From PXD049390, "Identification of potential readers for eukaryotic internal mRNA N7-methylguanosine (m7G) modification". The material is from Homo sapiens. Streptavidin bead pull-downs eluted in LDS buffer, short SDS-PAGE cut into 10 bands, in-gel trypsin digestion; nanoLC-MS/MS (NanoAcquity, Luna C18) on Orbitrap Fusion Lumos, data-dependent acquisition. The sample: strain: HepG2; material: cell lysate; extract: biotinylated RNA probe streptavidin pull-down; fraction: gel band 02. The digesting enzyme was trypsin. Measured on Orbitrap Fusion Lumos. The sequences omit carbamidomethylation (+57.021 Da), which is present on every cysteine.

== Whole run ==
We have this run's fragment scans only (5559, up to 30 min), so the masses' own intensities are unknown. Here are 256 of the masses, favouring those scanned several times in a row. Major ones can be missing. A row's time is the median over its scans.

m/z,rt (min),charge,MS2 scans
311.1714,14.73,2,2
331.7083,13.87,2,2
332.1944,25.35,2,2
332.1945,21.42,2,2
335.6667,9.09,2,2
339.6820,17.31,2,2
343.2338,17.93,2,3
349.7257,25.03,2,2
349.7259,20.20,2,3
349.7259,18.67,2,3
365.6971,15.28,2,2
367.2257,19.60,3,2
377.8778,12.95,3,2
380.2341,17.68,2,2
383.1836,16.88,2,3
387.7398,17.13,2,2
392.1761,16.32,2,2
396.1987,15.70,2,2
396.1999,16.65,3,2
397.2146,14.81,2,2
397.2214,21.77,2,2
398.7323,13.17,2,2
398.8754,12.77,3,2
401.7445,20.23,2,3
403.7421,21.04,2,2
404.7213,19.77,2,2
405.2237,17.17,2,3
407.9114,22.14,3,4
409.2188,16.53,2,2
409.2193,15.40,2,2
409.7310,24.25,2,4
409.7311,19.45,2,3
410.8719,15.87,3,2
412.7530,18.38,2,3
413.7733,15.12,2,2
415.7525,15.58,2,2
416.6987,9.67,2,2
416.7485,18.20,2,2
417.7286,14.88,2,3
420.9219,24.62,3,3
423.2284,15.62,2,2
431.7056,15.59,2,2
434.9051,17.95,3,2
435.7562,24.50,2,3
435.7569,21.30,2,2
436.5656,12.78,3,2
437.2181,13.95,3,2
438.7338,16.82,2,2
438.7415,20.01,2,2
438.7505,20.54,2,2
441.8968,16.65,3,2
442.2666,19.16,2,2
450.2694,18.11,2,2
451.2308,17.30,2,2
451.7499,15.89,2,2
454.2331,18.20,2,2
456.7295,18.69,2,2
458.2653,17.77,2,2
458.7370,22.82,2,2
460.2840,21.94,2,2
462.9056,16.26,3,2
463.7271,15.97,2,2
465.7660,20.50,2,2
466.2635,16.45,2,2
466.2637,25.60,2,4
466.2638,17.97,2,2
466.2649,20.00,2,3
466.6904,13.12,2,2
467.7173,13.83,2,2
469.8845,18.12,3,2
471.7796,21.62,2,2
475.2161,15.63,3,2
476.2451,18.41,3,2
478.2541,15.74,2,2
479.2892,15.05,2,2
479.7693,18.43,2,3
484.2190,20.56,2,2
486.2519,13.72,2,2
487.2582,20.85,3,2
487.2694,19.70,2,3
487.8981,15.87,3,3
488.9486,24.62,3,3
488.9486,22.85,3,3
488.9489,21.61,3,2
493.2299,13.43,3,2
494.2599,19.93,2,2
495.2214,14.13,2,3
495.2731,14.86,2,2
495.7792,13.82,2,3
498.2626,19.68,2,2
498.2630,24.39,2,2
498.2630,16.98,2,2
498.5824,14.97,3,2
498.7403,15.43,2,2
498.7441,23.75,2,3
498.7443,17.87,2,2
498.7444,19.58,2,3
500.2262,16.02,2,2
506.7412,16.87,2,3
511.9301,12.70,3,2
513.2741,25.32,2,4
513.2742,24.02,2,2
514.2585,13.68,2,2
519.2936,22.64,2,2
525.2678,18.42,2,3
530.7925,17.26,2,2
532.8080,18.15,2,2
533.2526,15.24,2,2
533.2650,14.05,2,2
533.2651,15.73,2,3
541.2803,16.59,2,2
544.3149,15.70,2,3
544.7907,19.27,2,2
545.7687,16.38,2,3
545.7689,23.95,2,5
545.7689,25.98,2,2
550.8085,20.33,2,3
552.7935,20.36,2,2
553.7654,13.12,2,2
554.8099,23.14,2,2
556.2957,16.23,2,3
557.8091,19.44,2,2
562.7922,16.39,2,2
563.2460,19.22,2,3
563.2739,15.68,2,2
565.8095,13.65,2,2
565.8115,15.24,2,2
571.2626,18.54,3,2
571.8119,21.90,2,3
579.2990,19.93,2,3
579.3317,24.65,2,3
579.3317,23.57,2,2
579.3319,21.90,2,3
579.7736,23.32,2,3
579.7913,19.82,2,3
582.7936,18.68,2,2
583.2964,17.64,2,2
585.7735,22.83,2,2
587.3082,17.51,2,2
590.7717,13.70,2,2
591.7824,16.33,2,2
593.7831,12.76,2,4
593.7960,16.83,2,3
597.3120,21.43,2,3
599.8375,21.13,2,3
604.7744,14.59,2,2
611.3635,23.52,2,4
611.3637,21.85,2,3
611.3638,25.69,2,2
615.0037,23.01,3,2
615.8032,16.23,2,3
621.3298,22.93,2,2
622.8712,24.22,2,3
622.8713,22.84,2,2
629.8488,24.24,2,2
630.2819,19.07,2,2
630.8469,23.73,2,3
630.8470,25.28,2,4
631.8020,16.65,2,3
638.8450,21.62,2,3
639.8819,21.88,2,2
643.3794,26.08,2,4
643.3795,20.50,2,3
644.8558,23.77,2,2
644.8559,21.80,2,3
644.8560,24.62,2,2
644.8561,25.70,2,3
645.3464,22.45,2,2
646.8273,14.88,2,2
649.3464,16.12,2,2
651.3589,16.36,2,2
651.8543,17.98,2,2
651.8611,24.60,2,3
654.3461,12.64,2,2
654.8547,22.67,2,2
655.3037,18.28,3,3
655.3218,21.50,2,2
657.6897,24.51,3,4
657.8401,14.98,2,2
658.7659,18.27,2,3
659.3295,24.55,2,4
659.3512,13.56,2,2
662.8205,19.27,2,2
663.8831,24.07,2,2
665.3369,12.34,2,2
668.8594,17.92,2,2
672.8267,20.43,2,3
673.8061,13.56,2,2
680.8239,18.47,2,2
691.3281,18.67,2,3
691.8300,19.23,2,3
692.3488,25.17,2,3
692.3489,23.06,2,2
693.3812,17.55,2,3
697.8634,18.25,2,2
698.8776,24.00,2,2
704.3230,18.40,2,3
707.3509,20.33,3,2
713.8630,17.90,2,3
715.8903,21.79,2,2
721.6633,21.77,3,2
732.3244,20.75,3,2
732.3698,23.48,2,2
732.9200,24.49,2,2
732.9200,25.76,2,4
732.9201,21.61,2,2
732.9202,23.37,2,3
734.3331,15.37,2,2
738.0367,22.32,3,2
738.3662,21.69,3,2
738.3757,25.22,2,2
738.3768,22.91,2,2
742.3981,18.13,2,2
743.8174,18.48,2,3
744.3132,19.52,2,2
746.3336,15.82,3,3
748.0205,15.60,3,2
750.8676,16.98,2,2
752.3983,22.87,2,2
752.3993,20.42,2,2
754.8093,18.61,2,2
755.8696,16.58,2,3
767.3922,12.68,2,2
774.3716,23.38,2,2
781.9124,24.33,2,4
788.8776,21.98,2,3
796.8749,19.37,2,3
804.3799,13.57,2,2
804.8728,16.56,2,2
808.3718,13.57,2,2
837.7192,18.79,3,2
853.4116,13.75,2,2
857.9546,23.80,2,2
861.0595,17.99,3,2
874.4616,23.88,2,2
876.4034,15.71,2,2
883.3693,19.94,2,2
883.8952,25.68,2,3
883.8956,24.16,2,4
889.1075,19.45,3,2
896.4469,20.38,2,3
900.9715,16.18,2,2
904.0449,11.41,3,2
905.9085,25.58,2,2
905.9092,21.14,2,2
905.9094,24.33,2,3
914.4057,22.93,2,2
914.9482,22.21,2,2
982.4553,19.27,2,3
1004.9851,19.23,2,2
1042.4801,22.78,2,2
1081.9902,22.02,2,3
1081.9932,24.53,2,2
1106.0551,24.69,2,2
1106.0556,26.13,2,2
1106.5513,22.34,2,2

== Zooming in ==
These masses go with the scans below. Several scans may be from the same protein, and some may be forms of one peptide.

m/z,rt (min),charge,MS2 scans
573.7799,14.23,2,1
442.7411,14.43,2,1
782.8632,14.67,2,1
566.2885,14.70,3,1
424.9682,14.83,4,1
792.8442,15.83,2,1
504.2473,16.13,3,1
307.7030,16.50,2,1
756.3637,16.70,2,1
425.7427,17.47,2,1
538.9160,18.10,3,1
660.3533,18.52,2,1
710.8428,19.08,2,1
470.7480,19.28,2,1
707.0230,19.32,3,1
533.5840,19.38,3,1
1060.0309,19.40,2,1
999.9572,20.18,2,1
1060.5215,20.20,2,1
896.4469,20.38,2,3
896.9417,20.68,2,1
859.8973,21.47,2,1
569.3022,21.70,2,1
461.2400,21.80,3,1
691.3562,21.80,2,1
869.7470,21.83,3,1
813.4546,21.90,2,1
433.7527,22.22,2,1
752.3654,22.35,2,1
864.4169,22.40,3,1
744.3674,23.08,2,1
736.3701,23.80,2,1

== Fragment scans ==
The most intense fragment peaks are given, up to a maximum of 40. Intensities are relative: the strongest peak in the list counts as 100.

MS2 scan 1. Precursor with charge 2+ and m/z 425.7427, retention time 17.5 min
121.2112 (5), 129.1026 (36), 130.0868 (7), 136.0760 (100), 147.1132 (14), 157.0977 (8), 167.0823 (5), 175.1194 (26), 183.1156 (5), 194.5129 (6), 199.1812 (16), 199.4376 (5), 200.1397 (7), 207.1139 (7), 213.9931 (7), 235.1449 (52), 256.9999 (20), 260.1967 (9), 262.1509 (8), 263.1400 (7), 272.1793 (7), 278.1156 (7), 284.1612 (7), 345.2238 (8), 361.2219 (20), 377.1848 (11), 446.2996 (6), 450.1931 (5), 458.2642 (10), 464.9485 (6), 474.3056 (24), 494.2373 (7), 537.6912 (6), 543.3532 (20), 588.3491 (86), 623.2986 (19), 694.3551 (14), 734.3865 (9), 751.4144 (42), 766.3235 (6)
Marked peaks: 175.1194 = y1, 262.1509 = y2, 361.2219 = y3, 474.3056 = y4, 588.3491 = y5, 751.4144 = y6, 263.1400 = b2, 377.1848 = b3, 734.3865 = y6-NH3, 235.1449 = a2, 278.1156 = int YN, 136.0760 = imm Y
Matches:
- VYNLVSR (confidence 0.99)

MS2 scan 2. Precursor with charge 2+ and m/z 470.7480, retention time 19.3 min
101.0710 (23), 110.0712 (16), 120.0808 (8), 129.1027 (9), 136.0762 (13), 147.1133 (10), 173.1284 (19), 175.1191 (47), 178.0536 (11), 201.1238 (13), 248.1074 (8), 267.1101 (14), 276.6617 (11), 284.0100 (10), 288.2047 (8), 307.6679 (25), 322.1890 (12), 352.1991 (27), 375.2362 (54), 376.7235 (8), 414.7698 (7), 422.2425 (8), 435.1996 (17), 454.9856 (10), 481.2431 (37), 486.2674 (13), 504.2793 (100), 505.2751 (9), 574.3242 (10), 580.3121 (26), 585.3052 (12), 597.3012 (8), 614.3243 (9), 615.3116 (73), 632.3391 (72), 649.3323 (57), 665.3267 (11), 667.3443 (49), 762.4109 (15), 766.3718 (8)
Marked peaks: nothing assigned
Matches: unidentified

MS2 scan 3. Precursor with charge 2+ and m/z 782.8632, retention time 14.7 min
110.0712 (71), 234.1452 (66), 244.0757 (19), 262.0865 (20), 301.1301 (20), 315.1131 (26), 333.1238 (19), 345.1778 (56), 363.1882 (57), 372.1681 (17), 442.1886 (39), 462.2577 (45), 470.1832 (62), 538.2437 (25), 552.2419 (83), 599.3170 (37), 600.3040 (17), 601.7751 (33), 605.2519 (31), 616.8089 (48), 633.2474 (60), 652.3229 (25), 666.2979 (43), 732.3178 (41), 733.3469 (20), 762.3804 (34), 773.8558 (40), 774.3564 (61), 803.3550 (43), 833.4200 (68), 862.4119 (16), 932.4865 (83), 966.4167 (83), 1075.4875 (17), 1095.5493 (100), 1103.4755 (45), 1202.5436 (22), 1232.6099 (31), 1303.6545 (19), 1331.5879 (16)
Marked peaks: 234.1452 = y2, 363.1882 = y3, 462.2577 = y4, 599.3170 = y5, 762.3804 = y6, 833.4200 = y7, 932.4865 = y8, 1095.5493 = y9, 1232.6099 = y10, 616.8089 = y10²⁺, 1303.6545 = y11, 652.3229 = y11²⁺, 262.0865 = b2, 333.1238 = b3, 470.1832 = b4, 633.2474 = b5, 732.3178 = b6, 803.3550 = b7, 966.4167 = b8, 1103.4755 = b9, 552.2419 = b9²⁺, 1202.5436 = b10, 601.7751 = b10²⁺, 1331.5879 = b11, 666.2979 = b11²⁺, 345.1778 = y3-H2O, 244.0757 = b2-H2O, 315.1131 = b3-H2O, 442.1886 = a4, 605.2519 = a5, 1075.4875 = a9, 773.8558 = parent-H2O²⁺, 774.3564 = parent-NH3²⁺, 301.1301 = int HY, 372.1681 = int AHY, 110.0712 = imm H
Matches:
- CTAHYVAYHVESK (confidence 0.99)

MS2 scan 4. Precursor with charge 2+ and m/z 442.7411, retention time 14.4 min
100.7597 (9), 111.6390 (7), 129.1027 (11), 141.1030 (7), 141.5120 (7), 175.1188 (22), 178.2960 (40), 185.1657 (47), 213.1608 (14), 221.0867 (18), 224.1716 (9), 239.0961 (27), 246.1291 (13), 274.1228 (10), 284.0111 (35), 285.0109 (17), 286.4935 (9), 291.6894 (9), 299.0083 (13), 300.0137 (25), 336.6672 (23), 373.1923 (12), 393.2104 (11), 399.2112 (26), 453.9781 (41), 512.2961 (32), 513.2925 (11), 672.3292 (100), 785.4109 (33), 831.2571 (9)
Marked peaks: 175.1188 = y1, 399.2112 = y3, 512.2961 = y4, 672.3292 = y5, 336.6672 = y5²⁺, 785.4109 = y6, 393.2104 = y6²⁺, 213.1608 = b2, 373.1923 = b3, 185.1657 = a2, 246.1291 = int LC-CO, 274.1228 = int LC
Matches:
- VLCLHSR (confidence 0.98)

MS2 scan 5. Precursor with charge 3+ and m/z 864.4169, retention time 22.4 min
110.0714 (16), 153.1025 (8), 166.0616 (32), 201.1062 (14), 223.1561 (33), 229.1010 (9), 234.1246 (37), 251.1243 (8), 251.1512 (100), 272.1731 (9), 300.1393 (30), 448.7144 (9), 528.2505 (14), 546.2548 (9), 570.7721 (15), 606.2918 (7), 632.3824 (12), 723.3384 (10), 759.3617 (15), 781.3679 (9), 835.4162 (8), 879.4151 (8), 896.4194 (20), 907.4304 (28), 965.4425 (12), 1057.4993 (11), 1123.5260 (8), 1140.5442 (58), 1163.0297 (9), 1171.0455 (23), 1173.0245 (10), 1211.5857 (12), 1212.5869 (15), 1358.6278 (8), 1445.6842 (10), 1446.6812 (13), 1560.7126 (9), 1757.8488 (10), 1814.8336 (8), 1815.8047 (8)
Marked peaks: 272.1731 = y2, 546.2548 = y4, 759.3617 = y6, 896.4194 = y7, 448.7144 = y7²⁺, 1140.5442 = y9, 570.7721 = y9²⁺, 1211.5857 = y10, 606.2918 = y10²⁺, 1445.6842 = y12, 723.3384 = y12²⁺, 1560.7126 = y13, 907.4304 = y16²⁺, 1171.0455 = y21²⁺, 251.1512 = b2, 835.4162 = b8, 1123.5260 = y9-NH3, 223.1561 = a2, 201.1062 = int PM-CO, 229.1010 = int PM, 300.1393 = int PMA, 528.2505 = int PMAID, 110.0714 = imm H, 1212.5869 = y10 13C, 1446.6812 = y12 13C
Matches:
- LHPMAIDGPVDSFAPFHNVNCPR (confidence 0.99)

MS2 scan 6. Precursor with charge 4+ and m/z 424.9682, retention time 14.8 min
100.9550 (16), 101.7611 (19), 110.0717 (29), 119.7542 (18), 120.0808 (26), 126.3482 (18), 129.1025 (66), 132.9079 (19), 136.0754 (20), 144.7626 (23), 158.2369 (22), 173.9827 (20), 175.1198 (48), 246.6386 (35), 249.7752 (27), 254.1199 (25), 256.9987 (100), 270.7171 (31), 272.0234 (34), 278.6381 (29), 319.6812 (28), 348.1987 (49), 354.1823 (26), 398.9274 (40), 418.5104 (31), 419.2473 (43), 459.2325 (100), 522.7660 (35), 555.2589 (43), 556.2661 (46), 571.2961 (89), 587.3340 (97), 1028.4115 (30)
Marked peaks: 175.1198 = y1, 419.2473 = y3, 587.3340 = y5, 522.7660 = y9²⁺, 571.2961 = y10²⁺, 459.2325 = b4, 354.1823 = b7-NH3²⁺, 555.2589 = int PADRD, 120.0808 = imm F
Matches:
- RSSQPPADRDPAPFR (confidence 0.90)

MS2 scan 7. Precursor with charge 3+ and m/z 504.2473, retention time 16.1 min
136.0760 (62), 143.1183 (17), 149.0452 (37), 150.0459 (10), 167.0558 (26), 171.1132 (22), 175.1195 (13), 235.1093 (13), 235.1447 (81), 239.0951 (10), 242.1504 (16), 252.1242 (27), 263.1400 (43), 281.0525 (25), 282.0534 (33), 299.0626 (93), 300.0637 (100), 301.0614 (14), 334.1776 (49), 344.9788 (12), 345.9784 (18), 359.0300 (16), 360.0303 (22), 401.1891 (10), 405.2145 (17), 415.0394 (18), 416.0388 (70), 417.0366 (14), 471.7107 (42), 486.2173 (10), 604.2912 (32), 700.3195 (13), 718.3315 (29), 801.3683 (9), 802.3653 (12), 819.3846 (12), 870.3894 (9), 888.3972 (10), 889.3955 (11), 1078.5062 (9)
Marked peaks: 175.1195 = y1, 252.1242 = y4²⁺, 604.2912 = y5, 718.3315 = y6, 819.3846 = y7, 1078.5062 = y10, 263.1400 = b2, 334.1776 = b3, 486.2173 = y4-NH3, 700.3195 = y6-H2O, 801.3683 = y7-H2O, 401.1891 = y7-H2O²⁺, 888.3972 = y8-H2O, 889.3955 = y8-NH3, 235.1447 = a2, 242.1504 = int AVA, 405.2145 = int YAVA, 136.0760 = imm Y
Matches:
- VYAVATSTNTPCAR (confidence 0.99)

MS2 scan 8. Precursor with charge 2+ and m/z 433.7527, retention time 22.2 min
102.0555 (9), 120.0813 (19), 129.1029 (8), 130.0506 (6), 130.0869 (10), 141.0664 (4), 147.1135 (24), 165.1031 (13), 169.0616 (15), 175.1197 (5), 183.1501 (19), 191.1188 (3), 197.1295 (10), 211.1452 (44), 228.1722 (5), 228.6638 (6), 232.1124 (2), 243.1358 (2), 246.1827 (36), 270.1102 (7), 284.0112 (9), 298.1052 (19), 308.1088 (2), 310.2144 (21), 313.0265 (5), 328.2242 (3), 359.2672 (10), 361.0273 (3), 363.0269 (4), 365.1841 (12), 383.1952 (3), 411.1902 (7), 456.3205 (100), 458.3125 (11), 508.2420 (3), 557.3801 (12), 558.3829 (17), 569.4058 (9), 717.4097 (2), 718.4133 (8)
Marked peaks: 147.1135 = y1, 246.1827 = y2, 359.2672 = y3, 456.3205 = y4, 228.6638 = y4²⁺, 569.4058 = y5, 169.0616 = b2, 298.1052 = b3, 411.1902 = b4, 508.2420 = b5, 129.1029 = y1-H2O, 130.0869 = y1-NH3, 228.1722 = y2-H2O, 141.0664 = a2, 270.1102 = a3, 383.1952 = a4, 183.1501 = int LP-CO, 211.1452 = int LP, 243.1358 = int EL, 310.2144 = int PLV, 102.0555 = imm E
Matches:
- (-17.03)-QGELPLVK (confidence 0.99)

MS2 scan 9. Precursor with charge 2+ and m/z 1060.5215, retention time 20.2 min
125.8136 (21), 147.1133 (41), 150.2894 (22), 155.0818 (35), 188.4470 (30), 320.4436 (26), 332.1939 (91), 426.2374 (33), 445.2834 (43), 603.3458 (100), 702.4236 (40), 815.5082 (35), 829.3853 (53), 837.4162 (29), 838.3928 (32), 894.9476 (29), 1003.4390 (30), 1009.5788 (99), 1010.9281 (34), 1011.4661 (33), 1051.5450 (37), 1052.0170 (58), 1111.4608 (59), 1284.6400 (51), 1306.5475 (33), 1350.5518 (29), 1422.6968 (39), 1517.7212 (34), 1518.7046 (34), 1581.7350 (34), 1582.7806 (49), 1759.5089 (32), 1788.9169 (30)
Marked peaks: 147.1133 = y1, 332.1939 = y3, 445.2834 = y4, 603.3458 = y6, 702.4236 = y7, 815.5082 = y8, 1009.5788 = y10, 1284.6400 = y12, 1581.7350 = y14, 155.0818 = b2, 426.2374 = b5, 1111.4608 = b10, 1517.7212 = b14, 838.3928 = b16²⁺, 829.3853 = b16-H2O²⁺, 1052.0170 = parent-NH3²⁺
Matches:
- GPVTALCHCN(+0.98)GHLVSAIGQK (confidence 0.99)

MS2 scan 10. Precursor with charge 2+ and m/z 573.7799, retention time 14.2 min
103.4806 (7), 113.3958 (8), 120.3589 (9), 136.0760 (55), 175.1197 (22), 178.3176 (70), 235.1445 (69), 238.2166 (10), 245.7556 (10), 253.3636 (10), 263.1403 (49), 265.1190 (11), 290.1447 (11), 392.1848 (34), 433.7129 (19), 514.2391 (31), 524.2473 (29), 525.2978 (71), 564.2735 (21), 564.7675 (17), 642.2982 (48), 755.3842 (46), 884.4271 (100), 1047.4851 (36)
Marked peaks: 175.1197 = y1, 290.1447 = y2, 514.2391 = y4, 642.2982 = y5, 755.3842 = y6, 884.4271 = y7, 1047.4851 = y8, 524.2473 = y8²⁺, 263.1403 = b2, 392.1848 = b3, 433.7129 = y7-H2O²⁺, 235.1445 = a2, 136.0760 = imm Y
Matches:
- VYELQSHDR (confidence 0.99)

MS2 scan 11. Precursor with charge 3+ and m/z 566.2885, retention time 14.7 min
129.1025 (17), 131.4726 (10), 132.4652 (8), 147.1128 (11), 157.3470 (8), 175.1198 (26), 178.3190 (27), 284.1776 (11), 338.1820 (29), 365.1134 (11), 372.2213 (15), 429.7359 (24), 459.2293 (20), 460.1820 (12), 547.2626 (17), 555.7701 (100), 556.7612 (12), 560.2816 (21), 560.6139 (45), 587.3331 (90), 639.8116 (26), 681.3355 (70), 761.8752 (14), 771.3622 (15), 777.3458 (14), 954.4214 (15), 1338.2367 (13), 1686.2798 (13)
Same neutral mass as scan 6, at another charge and at about the same time. Recurring here: that scan's b4, y1 and y5.
Marked peaks: 175.1198 = y1, 587.3331 = y5, 429.7359 = y7²⁺, 459.2293 = b4, 555.7701 = b10²⁺, 639.8116 = b12²⁺, 761.8752 = b14²⁺, 547.2626 = b10-NH3²⁺, 560.2816 = parent-H2O³⁺, 560.6139 = parent-NH3³⁺
Matches:
- RSSQPPADRDPAPFR (confidence 0.90)

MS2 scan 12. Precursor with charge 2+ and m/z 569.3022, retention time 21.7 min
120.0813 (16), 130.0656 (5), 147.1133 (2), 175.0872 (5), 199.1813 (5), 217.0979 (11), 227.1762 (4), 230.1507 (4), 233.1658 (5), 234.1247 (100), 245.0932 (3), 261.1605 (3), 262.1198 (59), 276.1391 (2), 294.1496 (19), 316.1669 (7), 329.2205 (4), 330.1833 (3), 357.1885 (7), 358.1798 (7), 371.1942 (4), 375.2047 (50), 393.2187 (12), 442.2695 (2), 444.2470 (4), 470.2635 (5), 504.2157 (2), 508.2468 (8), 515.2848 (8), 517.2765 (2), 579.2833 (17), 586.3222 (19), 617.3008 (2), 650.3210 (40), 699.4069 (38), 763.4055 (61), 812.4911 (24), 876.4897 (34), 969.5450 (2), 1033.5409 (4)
Marked peaks: 147.1133 = y1, 294.1496 = y2, 393.2187 = y3, 508.2468 = y4, 579.2833 = y5, 650.3210 = y6, 763.4055 = y7, 876.4897 = y8, 262.1198 = b2, 375.2047 = b3, 230.1507 = y2-CH4SO, 276.1391 = y2-H2O, 329.2205 = y3-CH4SO, 444.2470 = y4-CH4SO, 515.2848 = y5-CH4SO, 586.3222 = y6-CH4SO, 699.4069 = y7-CH4SO, 812.4911 = y8-CH4SO, 245.0932 = b2-NH3, 358.1798 = b3-NH3, 234.1247 = a2, 199.1813 = int IL-CO, 227.1762 = int IL, 233.1658 = int FI-CO, 261.1605 = int FI, 371.1942 = int LAAD, 120.0813 = imm F
Matches:
- NFILAADVM(+15.99)K (confidence 0.99)

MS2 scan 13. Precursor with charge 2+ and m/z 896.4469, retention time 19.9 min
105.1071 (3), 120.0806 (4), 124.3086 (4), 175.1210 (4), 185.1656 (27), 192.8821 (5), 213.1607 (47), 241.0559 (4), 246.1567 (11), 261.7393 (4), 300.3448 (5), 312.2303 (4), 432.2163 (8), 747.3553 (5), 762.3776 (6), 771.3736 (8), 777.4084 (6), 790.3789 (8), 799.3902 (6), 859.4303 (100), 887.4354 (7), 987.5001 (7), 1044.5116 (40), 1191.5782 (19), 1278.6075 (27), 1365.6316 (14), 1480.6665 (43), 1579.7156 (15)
Marked peaks: 175.1210 = y1, 246.1567 = y2, 432.2163 = y4, 762.3776 = y7, 859.4303 = y8, 987.5001 = y9, 1044.5116 = y10, 1191.5782 = y11, 1278.6075 = y12, 1365.6316 = y13, 1480.6665 = y14, 1579.7156 = y15, 790.3789 = y15²⁺, 213.1607 = b2, 312.2303 = b3, 185.1656 = a2, 887.4354 = parent-H2O²⁺, 120.0806 = imm F
Matches:
- VLVDSSFGQPTTQGEAR (confidence 0.99)

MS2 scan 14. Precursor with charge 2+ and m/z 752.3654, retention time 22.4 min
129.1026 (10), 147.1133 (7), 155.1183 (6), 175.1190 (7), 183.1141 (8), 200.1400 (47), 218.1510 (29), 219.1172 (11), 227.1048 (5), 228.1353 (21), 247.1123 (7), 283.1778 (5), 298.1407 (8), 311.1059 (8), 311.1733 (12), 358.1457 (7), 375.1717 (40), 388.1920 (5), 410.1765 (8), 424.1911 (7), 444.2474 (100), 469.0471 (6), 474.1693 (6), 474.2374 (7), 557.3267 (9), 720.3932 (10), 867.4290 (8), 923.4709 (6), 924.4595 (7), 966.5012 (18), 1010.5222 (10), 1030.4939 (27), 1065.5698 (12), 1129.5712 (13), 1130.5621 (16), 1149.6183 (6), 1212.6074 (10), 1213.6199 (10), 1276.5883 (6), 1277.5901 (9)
Marked peaks: 147.1133 = y1, 218.1510 = y2, 444.2474 = y4, 557.3267 = y5, 720.3932 = y6, 867.4290 = y7, 1030.4939 = y8, 1129.5712 = y9, 1276.5883 = y10, 228.1353 = b2, 375.1717 = b3, 474.2374 = b4, 129.1026 = y1-H2O, 966.5012 = y8-CH4SO, 1065.5698 = y9-CH4SO, 1212.6074 = y10-CH4SO, 311.1733 = b3-CH4SO, 358.1457 = b3-NH3, 200.1400 = a2, 219.1172 = int M(+15.99)V-CO, 227.1048 = int PE, 247.1123 = int M(+15.99)V, 298.1407 = int PEA, 311.1059 = int YM(+15.99), 410.1765 = int M(+15.99)VY, 424.1911 = int M(+15.99)YL, 474.1693 = int YM(+15.99)Y, 1213.6199 = y10-CH4SO 13C, 1277.5901 = y10 13C
Matches:
- NLM(+15.99)VYM(+15.99)YLPEAK (confidence 0.99)

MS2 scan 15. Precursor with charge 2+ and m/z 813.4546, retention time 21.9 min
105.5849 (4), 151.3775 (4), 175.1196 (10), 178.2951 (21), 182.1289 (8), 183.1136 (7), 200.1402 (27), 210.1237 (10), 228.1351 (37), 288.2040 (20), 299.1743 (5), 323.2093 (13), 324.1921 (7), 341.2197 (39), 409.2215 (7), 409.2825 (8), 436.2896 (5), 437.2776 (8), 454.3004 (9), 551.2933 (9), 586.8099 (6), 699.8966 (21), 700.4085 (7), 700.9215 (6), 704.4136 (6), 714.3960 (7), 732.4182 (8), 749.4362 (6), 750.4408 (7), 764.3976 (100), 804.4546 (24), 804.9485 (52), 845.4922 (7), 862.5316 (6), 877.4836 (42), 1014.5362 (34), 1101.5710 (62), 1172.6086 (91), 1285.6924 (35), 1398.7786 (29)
Marked peaks: 175.1196 = y1, 288.2040 = y2, 764.3976 = y6, 877.4836 = y7, 1014.5362 = y8, 1101.5710 = y9, 551.2933 = y9²⁺, 1172.6086 = y10, 586.8099 = y10²⁺, 1285.6924 = y11, 1398.7786 = y12, 699.8966 = y12²⁺, 228.1351 = b2, 341.2197 = b3, 454.3004 = b4, 749.4362 = b7, 210.1237 = b2-H2O, 323.2093 = b3-H2O, 324.1921 = b3-NH3, 436.2896 = b4-H2O, 437.2776 = b4-NH3, 845.4922 = b8-NH3, 200.1402 = a2, 804.4546 = parent-H2O²⁺, 804.9485 = parent-NH3²⁺, 409.2215 = int IASH
Matches:
- QVLIASHLPSYELR (confidence 0.99)

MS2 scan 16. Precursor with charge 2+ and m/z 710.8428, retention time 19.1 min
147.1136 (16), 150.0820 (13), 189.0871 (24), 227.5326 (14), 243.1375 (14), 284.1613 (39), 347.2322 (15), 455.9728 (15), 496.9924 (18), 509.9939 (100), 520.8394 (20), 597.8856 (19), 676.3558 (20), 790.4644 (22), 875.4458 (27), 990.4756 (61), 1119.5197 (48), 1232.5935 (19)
Marked peaks: 147.1136 = y1, 347.2322 = y3, 676.3558 = y6, 875.4458 = y8, 990.4756 = y9, 1119.5197 = y10, 1232.5935 = y11, 189.0871 = b2, 284.1613 = b3-H2O
Matches:
- TSLEDAQVDDSIK (confidence 0.99)

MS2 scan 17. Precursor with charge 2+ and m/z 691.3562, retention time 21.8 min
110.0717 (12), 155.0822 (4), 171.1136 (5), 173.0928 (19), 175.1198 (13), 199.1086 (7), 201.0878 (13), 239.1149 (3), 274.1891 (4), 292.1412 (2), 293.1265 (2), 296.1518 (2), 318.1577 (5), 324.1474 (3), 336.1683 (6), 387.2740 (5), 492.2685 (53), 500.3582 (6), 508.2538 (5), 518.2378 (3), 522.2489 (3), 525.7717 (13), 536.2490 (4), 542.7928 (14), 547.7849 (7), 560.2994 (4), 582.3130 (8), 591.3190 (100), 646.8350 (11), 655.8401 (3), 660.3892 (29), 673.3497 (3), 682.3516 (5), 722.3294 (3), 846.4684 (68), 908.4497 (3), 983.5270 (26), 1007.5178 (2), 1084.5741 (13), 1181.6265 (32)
Marked peaks: 175.1198 = y1, 274.1891 = y2, 387.2740 = y3, 500.3582 = y4, 660.3892 = y5, 846.4684 = y6, 983.5270 = y7, 492.2685 = y7²⁺, 1084.5741 = y8, 542.7928 = y8²⁺, 1181.6265 = y9, 591.3190 = y9²⁺, 655.8401 = y10²⁺, 201.0878 = b2, 536.2490 = b5, 722.3294 = b6, 582.3130 = y9-H2O²⁺, 646.8350 = y10-H2O²⁺, 518.2378 = b5-H2O, 173.0928 = a2, 508.2538 = a5, 682.3516 = parent-H2O²⁺, 171.1136 = int PT-CO, 199.1086 = int PT, 239.1149 = int TH, 296.1518 = int HW-CO, 318.1577 = int PTH-H2O, 324.1474 = int HW, 336.1683 = int PTH, 522.2489 = int PTHW, 110.0717 = imm H
Matches:
- AEPTHWCLLVR (confidence 0.99)

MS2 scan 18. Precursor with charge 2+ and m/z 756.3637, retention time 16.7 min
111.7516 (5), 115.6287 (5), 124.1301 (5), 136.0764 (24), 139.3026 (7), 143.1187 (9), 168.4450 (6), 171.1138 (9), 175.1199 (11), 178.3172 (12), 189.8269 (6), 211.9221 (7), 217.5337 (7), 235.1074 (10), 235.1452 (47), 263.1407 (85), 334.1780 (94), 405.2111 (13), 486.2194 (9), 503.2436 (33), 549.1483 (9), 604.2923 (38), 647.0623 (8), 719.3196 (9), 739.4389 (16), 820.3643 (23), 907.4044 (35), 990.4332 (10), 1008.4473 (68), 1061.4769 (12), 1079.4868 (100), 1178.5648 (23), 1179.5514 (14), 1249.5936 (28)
Relative to scan 7, the neutral mass is about 0.99 Da heavier. Shared peaks include scan 7's b2, b3, y1 and y5. Shifted by that mass: scan 7's y6 to 719.3196, y7 to 820.3643, y10 to 1079.4868.
Marked peaks: 175.1199 = y1, 503.2436 = y4, 604.2923 = y5, 719.3196 = y6, 820.3643 = y7, 907.4044 = y8, 1008.4473 = y9, 1079.4868 = y10, 1178.5648 = y11, 1249.5936 = y12, 263.1407 = b2, 334.1780 = b3, 486.2194 = y4-NH3, 990.4332 = y9-H2O, 1061.4769 = y10-H2O, 235.1452 = a2, 143.1187 = int AV-CO, 171.1138 = int AV, 235.1074 = int YA, 136.0764 = imm Y
Matches:
- VYAVATSTN(+0.98)TPCAR (confidence 0.99)

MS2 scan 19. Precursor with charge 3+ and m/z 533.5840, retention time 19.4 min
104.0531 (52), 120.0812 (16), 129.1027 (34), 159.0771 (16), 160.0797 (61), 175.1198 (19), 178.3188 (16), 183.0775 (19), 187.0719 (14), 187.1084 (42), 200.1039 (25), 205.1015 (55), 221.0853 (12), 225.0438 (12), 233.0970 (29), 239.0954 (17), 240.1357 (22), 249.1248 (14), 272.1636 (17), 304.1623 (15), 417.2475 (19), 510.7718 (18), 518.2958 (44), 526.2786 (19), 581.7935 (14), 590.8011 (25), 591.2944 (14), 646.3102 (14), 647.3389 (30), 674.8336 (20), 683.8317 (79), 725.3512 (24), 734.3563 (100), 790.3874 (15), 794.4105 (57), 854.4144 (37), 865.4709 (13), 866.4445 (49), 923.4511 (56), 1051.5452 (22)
Marked peaks: 175.1198 = y1, 304.1623 = y2, 417.2475 = y3, 518.2958 = y4, 647.3389 = y5, 794.4105 = y6, 923.4511 = y7, 1051.5452 = y8, 526.2786 = y8²⁺, 590.8011 = y9²⁺, 683.8317 = y11²⁺, 734.3563 = y12²⁺, 233.0970 = b2, 581.7935 = y9-H2O²⁺, 646.3102 = y10-H2O²⁺, 725.3512 = y12-H2O²⁺, 205.1015 = a2, 159.0771 = int TG, 187.0719 = int GE, 104.0531 = imm M, 120.0812 = imm F
Matches:
- MTGEEKEFETIER (confidence 0.99)

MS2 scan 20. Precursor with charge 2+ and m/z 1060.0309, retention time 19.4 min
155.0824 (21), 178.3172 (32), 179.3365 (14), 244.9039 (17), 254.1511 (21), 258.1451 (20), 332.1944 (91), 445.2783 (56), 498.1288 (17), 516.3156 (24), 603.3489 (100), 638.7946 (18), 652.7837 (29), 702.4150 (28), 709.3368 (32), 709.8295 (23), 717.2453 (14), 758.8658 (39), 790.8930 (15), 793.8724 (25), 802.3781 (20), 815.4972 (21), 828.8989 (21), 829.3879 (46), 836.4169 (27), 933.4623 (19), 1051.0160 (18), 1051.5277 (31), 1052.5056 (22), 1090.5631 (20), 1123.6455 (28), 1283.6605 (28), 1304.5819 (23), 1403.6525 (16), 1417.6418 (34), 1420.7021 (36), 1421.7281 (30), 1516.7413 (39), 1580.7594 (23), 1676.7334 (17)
Compared with scan 9, the neutral mass is about 0.98 Da lighter. The peaks in common include scan 9's b2, y3, y4, y6, y7 and y8. Moved by the same mass: scan 9's b14 to 1516.7413, y12 to 1283.6605, y14 to 1580.7594.
Marked peaks: 332.1944 = y3, 445.2783 = y4, 516.3156 = y5, 603.3489 = y6, 702.4150 = y7, 815.4972 = y8, 1283.6605 = y12, 1420.7021 = y13, 1580.7594 = y14, 933.4623 = y17²⁺, 155.0824 = b2, 254.1511 = b3, 836.4169 = b8, 1304.5819 = b12, 652.7837 = b12²⁺, 1417.6418 = b13, 709.3368 = b13²⁺, 1516.7413 = b14, 758.8658 = b14²⁺, 802.3781 = b15²⁺, 258.1451 = y2-NH3, 793.8724 = b15-NH3²⁺, 828.8989 = b16-H2O²⁺, 829.3879 = b16-NH3²⁺, 1051.0160 = parent-H2O²⁺, 1051.5277 = parent-NH3²⁺
Matches:
- GPVTALCHCNGHLVSAIGQK (confidence 0.99)

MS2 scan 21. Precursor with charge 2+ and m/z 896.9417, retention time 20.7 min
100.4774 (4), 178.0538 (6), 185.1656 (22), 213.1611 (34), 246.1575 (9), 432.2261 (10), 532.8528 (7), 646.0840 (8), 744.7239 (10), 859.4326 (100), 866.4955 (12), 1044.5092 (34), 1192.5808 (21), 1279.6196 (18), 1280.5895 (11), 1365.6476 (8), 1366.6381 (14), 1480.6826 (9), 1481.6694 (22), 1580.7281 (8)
Marked peaks: 246.1575 = y2, 432.2261 = y4, 859.4326 = y8, 1192.5808 = y11, 1279.6196 = y12, 1366.6381 = y13, 1481.6694 = y14, 1580.7281 = y15, 213.1611 = b2, 185.1656 = a2
Matches:
- VLVDSSFGQ(+0.98)PTTQGEAR (confidence 0.40)

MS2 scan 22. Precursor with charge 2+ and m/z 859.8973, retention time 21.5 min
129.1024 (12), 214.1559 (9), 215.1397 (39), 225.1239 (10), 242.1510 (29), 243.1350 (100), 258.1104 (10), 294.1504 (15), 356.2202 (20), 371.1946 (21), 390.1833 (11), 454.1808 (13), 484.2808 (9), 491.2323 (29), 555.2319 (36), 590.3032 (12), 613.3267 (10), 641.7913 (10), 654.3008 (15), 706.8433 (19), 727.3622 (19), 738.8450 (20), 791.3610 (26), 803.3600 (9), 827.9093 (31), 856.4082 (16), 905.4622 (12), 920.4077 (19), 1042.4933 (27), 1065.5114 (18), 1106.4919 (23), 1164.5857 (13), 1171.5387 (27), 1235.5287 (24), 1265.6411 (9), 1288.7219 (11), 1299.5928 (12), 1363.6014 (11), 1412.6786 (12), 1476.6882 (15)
Marked peaks: 294.1504 = y2, 454.1808 = y3, 555.2319 = y4, 654.3008 = y5, 791.3610 = y6, 920.4077 = y7, 1106.4919 = y8, 1235.5287 = y9, 1363.6014 = y10, 1476.6882 = y11, 738.8450 = y11²⁺, 803.3600 = y12²⁺, 243.1350 = b2, 356.2202 = b3, 484.2808 = b4, 613.3267 = b5, 1065.5114 = b8, 1164.5857 = b9, 1265.6411 = b10, 129.1024 = y1-H2O, 390.1833 = y3-CH4SO, 491.2323 = y4-CH4SO, 590.3032 = y5-CH4SO, 727.3622 = y6-CH4SO, 856.4082 = y7-CH4SO, 1042.4933 = y8-CH4SO, 1171.5387 = y9-CH4SO, 1299.5928 = y10-CH4SO, 1412.6786 = y11-CH4SO, 706.8433 = y11-CH4SO²⁺, 225.1239 = b2-H2O, 215.1397 = a2, 827.9093 = parent-CH4SO²⁺, 214.1559 = int LQ-CO, 242.1510 = int LQ, 258.1104 = int QE, 371.1946 = int ELQ
Matches:
- IELQEWEHVTCM(+15.99)K (confidence 0.99)

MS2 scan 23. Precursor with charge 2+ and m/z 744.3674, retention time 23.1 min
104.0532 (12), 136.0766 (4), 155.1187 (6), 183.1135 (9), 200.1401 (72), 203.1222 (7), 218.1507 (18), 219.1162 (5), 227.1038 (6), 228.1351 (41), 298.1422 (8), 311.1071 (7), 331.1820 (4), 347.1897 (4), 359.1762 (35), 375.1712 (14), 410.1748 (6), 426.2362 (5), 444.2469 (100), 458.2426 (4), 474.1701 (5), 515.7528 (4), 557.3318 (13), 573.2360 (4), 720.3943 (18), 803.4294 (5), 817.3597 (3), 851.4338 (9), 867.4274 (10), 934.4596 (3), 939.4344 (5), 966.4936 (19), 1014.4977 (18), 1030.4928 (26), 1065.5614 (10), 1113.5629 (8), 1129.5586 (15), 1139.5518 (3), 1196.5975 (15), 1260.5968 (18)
Against scan 14, this peptide measures about 16.00 Da lighter. Recurring here: that scan's b2, y2, y4, y5, y6, y7, y8 and y9. Moved by the same mass: that scan's b3 to 359.1762, b4 to 458.2426, y10 to 1260.5968.
Marked peaks: 218.1507 = y2, 347.1897 = y3, 444.2469 = y4, 557.3318 = y5, 720.3943 = y6, 867.4274 = y7, 1030.4928 = y8, 515.7528 = y8²⁺, 1129.5586 = y9, 1260.5968 = y10, 228.1351 = b2, 359.1762 = b3, 458.2426 = b4, 426.2362 = y4-H2O, 803.4294 = y7-CH4SO, 966.4936 = y8-CH4SO, 1065.5614 = y9-CH4SO, 1196.5975 = y10-CH4SO, 200.1401 = a2, 331.1820 = a3, 227.1038 = int PE, 298.1422 = int PEA, 311.1071 = int YM(+15.99), 410.1748 = int VYM(+15.99), 474.1701 = int YM(+15.99)Y, 573.2360 = int VYM(+15.99)Y, 104.0532 = imm M, 136.0766 = imm Y
Matches:
- NLMVYM(+15.99)YLPEAK (confidence 0.99)

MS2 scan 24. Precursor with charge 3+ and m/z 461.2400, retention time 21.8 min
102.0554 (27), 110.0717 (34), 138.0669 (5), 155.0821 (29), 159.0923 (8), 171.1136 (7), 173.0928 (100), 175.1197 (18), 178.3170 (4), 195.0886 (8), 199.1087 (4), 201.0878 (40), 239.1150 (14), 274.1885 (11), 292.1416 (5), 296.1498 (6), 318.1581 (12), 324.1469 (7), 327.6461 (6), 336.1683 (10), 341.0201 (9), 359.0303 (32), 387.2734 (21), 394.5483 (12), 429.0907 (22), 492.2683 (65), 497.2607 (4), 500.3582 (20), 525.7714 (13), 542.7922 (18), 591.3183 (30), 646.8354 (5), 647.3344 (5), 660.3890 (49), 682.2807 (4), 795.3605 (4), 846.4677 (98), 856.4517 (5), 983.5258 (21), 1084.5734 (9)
Same neutral mass as scan 17, in a different charge state and at about the same time. The peaks in common include scan 17's y4, y5, y6, y7, y7²⁺, y8, y8²⁺ and y9²⁺.
Marked peaks: 175.1197 = y1, 274.1885 = y2, 387.2734 = y3, 500.3582 = y4, 660.3890 = y5, 846.4677 = y6, 983.5258 = y7, 492.2683 = y7²⁺, 1084.5734 = y8, 542.7922 = y8²⁺, 591.3183 = y9²⁺, 394.5483 = y9³⁺, 201.0878 = b2, 646.8354 = y10-H2O²⁺, 173.0928 = a2, 171.1136 = int PT-CO, 199.1087 = int PT, 239.1150 = int TH, 296.1498 = int HW-CO, 318.1581 = int PTH-H2O, 324.1469 = int HW, 336.1683 = int PTH, 682.2807 = int PTHWC, 795.3605 = int PTHWCL, 102.0554 = imm E, 110.0717 = imm H, 159.0923 = imm W, 647.3344 = y10-H2O²⁺ 13C
Matches:
- AEPTHWCLLVR (confidence 0.99)

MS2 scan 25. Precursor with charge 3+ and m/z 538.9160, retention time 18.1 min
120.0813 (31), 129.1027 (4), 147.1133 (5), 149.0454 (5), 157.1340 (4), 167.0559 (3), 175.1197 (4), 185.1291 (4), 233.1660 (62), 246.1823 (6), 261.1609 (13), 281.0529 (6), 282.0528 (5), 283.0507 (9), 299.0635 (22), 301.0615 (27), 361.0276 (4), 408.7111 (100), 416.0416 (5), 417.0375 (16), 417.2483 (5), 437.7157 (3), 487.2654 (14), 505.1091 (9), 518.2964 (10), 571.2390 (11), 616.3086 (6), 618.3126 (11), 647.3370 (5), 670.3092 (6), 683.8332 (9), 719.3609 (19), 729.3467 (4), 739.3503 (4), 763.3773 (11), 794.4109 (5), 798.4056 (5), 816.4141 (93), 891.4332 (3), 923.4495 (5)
Relative to scan 19, this peptide measures about 16.00 Da heavier. Recurring here: scan 19's y1, y3, y4, y5, y6, y7 and y11²⁺.
Marked peaks: 175.1197 = y1, 417.2483 = y3, 518.2964 = y4, 647.3370 = y5, 794.4109 = y6, 923.4495 = y7, 683.8332 = y11²⁺, 120.0813 = imm F
Matches:
- M(+15.99)TGEEKEFETIER (confidence 0.90)
Probable second peptide in the scan: LAQFEPSQR (2+, m/z 538.28): 185.1291 = b2, 487.2654 = y4, 616.3086 = y5, 763.3773 = y6, 891.4332 = y7

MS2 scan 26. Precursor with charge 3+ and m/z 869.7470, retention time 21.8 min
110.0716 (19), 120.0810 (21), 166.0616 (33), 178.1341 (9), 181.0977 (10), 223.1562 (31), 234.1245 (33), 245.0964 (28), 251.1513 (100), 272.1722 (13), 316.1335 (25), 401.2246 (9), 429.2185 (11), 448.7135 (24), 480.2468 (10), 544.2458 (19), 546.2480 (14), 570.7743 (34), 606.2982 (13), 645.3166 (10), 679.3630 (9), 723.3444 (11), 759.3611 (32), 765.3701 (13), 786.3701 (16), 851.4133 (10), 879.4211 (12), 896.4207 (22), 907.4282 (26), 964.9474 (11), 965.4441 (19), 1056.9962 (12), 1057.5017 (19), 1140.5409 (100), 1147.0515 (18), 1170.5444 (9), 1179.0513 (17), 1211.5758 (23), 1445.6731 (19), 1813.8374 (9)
Against scan 5, the neutral mass is about 15.99 Da heavier. Shared peaks include that scan's y7²⁺, y9, y9²⁺, y10, y10²⁺, y12, y12²⁺ and y16²⁺. Moved by the same mass, divided by the ion's charge: scan 5's b8 to 851.4133, y21²⁺ to 1179.0513.
Marked peaks: 272.1722 = y2, 546.2480 = y4, 645.3166 = y5, 759.3611 = y6, 896.4207 = y7, 448.7135 = y7²⁺, 1140.5409 = y9, 570.7743 = y9²⁺, 1211.5758 = y10, 606.2982 = y10²⁺, 1445.6731 = y12, 723.3444 = y12²⁺, 1813.8374 = y16, 907.4282 = y16²⁺, 964.9474 = y17²⁺, 1056.9962 = y19²⁺, 1179.0513 = y21²⁺, 786.3701 = y21³⁺, 251.1513 = b2, 679.3630 = b6, 851.4133 = b8, 1147.0515 = y21-CH4SO²⁺, 1170.5444 = y21-NH3²⁺, 223.1562 = a2, 245.0964 = int PM(+15.99), 316.1335 = int PM(+15.99)A, 429.2185 = int PM(+15.99)AI, 544.2458 = int PM(+15.99)AID, 110.0716 = imm H, 120.0810 = imm F, 965.4441 = y17²⁺ 13C, 1057.5017 = y19²⁺ 13C
Matches:
- LHPM(+15.99)AIDGPVDSFAPFHNVNCPR (confidence 0.99)

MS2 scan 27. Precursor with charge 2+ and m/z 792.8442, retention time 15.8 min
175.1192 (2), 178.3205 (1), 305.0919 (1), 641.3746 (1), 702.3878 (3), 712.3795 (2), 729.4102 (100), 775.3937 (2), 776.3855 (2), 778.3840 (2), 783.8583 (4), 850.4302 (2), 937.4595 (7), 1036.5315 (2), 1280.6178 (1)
Marked peaks: 175.1192 = y1, 850.4302 = y8, 937.4595 = y9, 1036.5315 = y10, 305.0919 = b3
Matches:
- SGCDEVSSTSEIGTR (confidence 0.90)

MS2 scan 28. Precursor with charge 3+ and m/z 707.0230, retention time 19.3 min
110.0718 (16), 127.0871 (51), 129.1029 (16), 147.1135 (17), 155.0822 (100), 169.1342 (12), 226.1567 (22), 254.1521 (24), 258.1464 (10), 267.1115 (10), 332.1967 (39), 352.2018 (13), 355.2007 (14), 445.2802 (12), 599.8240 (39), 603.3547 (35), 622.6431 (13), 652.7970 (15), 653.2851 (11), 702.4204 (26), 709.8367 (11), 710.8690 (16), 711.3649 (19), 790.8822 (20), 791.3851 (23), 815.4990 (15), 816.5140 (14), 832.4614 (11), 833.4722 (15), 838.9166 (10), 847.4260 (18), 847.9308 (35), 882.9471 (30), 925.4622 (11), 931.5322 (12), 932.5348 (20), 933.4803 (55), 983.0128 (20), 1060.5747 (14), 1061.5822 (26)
The same neutral mass as scan 20, in a different charge state and at about the same time. The peaks in common include that scan's b3, b12²⁺, y3, y4, y6, y7, y8 and y17²⁺.
Marked peaks: 147.1135 = y1, 332.1967 = y3, 445.2802 = y4, 603.3547 = y6, 702.4204 = y7, 815.4990 = y8, 710.8690 = y13²⁺, 790.8822 = y14²⁺, 847.4260 = y15²⁺, 882.9471 = y16²⁺, 933.4803 = y17²⁺, 622.6431 = y17³⁺, 983.0128 = y18²⁺, 155.0822 = b2, 254.1521 = b3, 355.2007 = b4, 652.7970 = b12²⁺, 129.1029 = y1-H2O, 258.1464 = y2-NH3, 838.9166 = y15-NH3²⁺, 127.0871 = a2, 226.1567 = a3, 110.0718 = imm H, 711.3649 = y13²⁺ 13C, 791.3851 = y14²⁺ 13C, 847.9308 = y15²⁺ 13C
Matches:
- GPVTALCHCNGHLVSAIGQK (confidence 0.99)

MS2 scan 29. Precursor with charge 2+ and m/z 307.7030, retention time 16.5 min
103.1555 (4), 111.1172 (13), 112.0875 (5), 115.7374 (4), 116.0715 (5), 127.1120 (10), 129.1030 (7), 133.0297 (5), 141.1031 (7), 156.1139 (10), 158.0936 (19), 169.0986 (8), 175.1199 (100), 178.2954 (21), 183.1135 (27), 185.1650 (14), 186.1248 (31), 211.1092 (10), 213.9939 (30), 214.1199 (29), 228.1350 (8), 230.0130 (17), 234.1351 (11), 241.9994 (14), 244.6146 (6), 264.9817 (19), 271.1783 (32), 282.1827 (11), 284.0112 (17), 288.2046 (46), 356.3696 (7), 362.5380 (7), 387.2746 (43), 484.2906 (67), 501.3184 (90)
Marked peaks: nothing assigned
Matches: no peptide assigned

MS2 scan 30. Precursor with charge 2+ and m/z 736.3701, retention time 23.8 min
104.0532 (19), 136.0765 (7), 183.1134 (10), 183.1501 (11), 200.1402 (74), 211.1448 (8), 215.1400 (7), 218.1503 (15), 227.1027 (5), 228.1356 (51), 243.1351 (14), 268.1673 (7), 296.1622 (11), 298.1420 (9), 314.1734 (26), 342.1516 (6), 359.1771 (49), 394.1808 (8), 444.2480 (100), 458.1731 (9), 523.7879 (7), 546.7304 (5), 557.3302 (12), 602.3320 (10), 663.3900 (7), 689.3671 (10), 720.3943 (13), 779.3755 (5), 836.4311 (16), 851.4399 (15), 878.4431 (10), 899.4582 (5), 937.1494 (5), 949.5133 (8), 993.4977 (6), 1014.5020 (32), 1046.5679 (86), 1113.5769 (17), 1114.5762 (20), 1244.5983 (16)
Relative to scan 23, the neutral mass is about 15.99 Da lighter. Recurring here: scan 23's b2, b3, y2, y4, y5 and y6. Shifted by that mass: scan 23's y7 to 851.4399, y8 to 1014.5020, y9 to 1113.5769, y10 to 1244.5983.
Marked peaks: 218.1503 = y2, 444.2480 = y4, 557.3302 = y5, 720.3943 = y6, 851.4399 = y7, 1014.5020 = y8, 1113.5769 = y9, 1244.5983 = y10, 228.1356 = b2, 359.1771 = b3, 342.1516 = b3-NH3, 200.1402 = a2, 183.1501 = int LP-CO, 211.1448 = int LP, 227.1027 = int PE, 298.1420 = int PEA, 394.1808 = int MVY, 104.0532 = imm M, 136.0765 = imm Y, 1114.5762 = y9 13C
Matches:
- NLMVYMYLPEAK (confidence 0.99)

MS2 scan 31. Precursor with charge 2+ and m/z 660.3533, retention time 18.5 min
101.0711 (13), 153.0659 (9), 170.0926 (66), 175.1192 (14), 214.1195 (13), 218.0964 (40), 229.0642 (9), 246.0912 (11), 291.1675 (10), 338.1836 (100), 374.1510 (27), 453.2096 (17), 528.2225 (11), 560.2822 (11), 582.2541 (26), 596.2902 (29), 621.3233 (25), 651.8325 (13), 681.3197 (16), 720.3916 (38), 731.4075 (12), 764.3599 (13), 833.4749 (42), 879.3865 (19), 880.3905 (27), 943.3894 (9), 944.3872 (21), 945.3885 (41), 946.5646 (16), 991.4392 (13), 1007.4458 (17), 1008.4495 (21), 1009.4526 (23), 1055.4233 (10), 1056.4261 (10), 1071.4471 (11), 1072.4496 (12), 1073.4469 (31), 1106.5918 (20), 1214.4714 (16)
Marked peaks: 291.1675 = y3, 621.3233 = y6, 720.3916 = y7, 833.4749 = y8, 946.5646 = y9, 1106.5918 = y10, 214.1195 = b2, 374.1510 = b3, 101.0711 = imm Q
Matches:
- VNCLLVTQTSGK (confidence 0.99)
Probable second peptide in the scan: NMQDM(+15.99)VEDYR (2+, m/z 658.77): 175.1192 = y1, 246.0912 = b2, 338.1836 = y2, 453.2096 = y3, 582.2541 = y4, 681.3197 = y5, 943.3894 = y7, 1071.4471 = y8

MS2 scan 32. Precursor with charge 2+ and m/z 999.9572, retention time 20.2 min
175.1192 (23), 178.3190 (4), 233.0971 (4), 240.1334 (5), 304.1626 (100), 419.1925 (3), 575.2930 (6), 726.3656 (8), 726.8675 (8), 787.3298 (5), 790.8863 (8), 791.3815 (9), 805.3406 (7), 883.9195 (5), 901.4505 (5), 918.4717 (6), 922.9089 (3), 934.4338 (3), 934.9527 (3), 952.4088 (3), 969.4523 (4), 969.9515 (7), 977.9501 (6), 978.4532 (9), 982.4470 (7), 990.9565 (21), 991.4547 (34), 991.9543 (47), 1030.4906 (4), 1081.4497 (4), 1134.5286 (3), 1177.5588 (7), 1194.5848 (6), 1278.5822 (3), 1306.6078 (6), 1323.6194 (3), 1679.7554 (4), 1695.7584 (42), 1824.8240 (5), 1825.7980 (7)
Against scan 19, this peptide measures about 400.17 Da heavier. Shared peaks include that scan's b2, y1 and y2. Moved by the same mass, divided by the ion's charge: scan 19's y4 to 918.4717 (y7 here), y6 to 1194.5848 (y9 here), y7 to 1323.6194 (y10 here), y8²⁺ to 726.3656 (y11²⁺ here), y9²⁺ to 790.8863 (y12²⁺ here).
Marked peaks: 175.1192 = y1, 304.1626 = y2, 419.1925 = y3, 575.2930 = y4, 918.4717 = y7, 1194.5848 = y9, 1323.6194 = y10, 726.3656 = y11²⁺, 790.8863 = y12²⁺, 883.9195 = y14²⁺, 934.4338 = y15²⁺, 233.0971 = b2, 805.3406 = b7, 952.4088 = b8, 1081.4497 = b9, 1695.7584 = b14, 1824.8240 = b15, 901.4505 = y7-NH3, 1030.4906 = y8-NH3, 1177.5588 = y9-NH3, 1306.6078 = y10-NH3, 787.3298 = b7-H2O, 1278.5822 = b11-NH3, 990.9565 = parent-H2O²⁺, 991.4547 = parent-NH3²⁺, 726.8675 = y11²⁺ 13C, 791.3815 = y12²⁺ 13C, 991.9543 = parent-NH3²⁺ 13C
Matches:
- MTGEEKEFETIERDER (confidence 0.99)

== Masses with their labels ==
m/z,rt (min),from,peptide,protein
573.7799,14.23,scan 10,VYELQSHDR,ZNF106
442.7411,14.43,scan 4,VLCLHSR,ZNF106
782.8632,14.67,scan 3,CTAHYVAYHVESK,CPSF1
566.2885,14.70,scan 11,RSSQPPADRDPAPFR,CPSF1
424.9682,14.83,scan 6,RSSQPPADRDPAPFR,CPSF1
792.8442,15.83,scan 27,SGCDEVSSTSEIGTR,ZNF106
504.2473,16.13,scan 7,VYAVATSTNTPCAR,CPSF1
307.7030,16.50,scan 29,unlabelled,-
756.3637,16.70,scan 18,VYAVATSTN(+0.98)TPCAR,CPSF1
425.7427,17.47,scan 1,VYNLVSR,ZNF106
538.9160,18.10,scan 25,M(+15.99)TGEEKEFETIER,CPSF1
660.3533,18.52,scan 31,VNCLLVTQTSGK,ZNF106
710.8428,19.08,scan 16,TSLEDAQVDDSIK,ZNF106
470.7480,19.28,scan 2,unlabelled,-
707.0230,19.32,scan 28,GPVTALCHCNGHLVSAIGQK,CPSF1
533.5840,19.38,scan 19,MTGEEKEFETIER,CPSF1
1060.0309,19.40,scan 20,GPVTALCHCNGHLVSAIGQK,CPSF1
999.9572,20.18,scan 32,MTGEEKEFETIERDER,CPSF1
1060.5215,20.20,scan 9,GPVTALCHCN(+0.98)GHLVSAIGQK,CPSF1
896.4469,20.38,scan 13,VLVDSSFGQPTTQGEAR,CPSF1
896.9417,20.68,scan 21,VLVDSSFGQ(+0.98)PTTQGEAR (only a guess),"CPSF1, if the peptide is right"
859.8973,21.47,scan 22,IELQEWEHVTCM(+15.99)K,CPSF1
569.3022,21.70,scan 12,NFILAADVM(+15.99)K,CPSF1
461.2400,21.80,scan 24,AEPTHWCLLVR,CPSF1
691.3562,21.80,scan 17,AEPTHWCLLVR,CPSF1
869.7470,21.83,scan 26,LHPM(+15.99)AIDGPVDSFAPFHNVNCPR,CPSF1
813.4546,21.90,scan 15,QVLIASHLPSYELR,ACACA
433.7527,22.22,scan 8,(-17.03)-QGELPLVK,CPSF1
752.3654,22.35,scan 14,NLM(+15.99)VYM(+15.99)YLPEAK,CPSF1
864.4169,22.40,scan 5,LHPMAIDGPVDSFAPFHNVNCPR,CPSF1
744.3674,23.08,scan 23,NLMVYM(+15.99)YLPEAK,CPSF1
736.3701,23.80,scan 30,NLMVYMYLPEAK,CPSF1

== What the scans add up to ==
- Scans 1, 4, 10, 16, 27 and 31: 6 peptides of Zinc finger protein 106 (ZNF106, Q9H2Y7). These scans cover residues 672-684, 1470-1484, 1555-1561, 1574-1585, 1618-1624 and 1764-1772 of its 1883 residues.
- Scans 3, 5, 6, 7, 8, 9, 11, 12, 13, 14, 17, 18, 19, 20, 22, 23, 24, 25, 26, 28, 30 and 32: 13 peptides of Cleavage and polyadenylation specificity factor subunit 1 (CPSF1, Q10570). These scans cover residues 764-789, 817-833, 840-847, 963-985, 1020-1046, 1050-1065, 1092-1104, 1170-1189, 1220-1229 and 1277-1288 of its 1443 residues. Scan 21 may belong here too.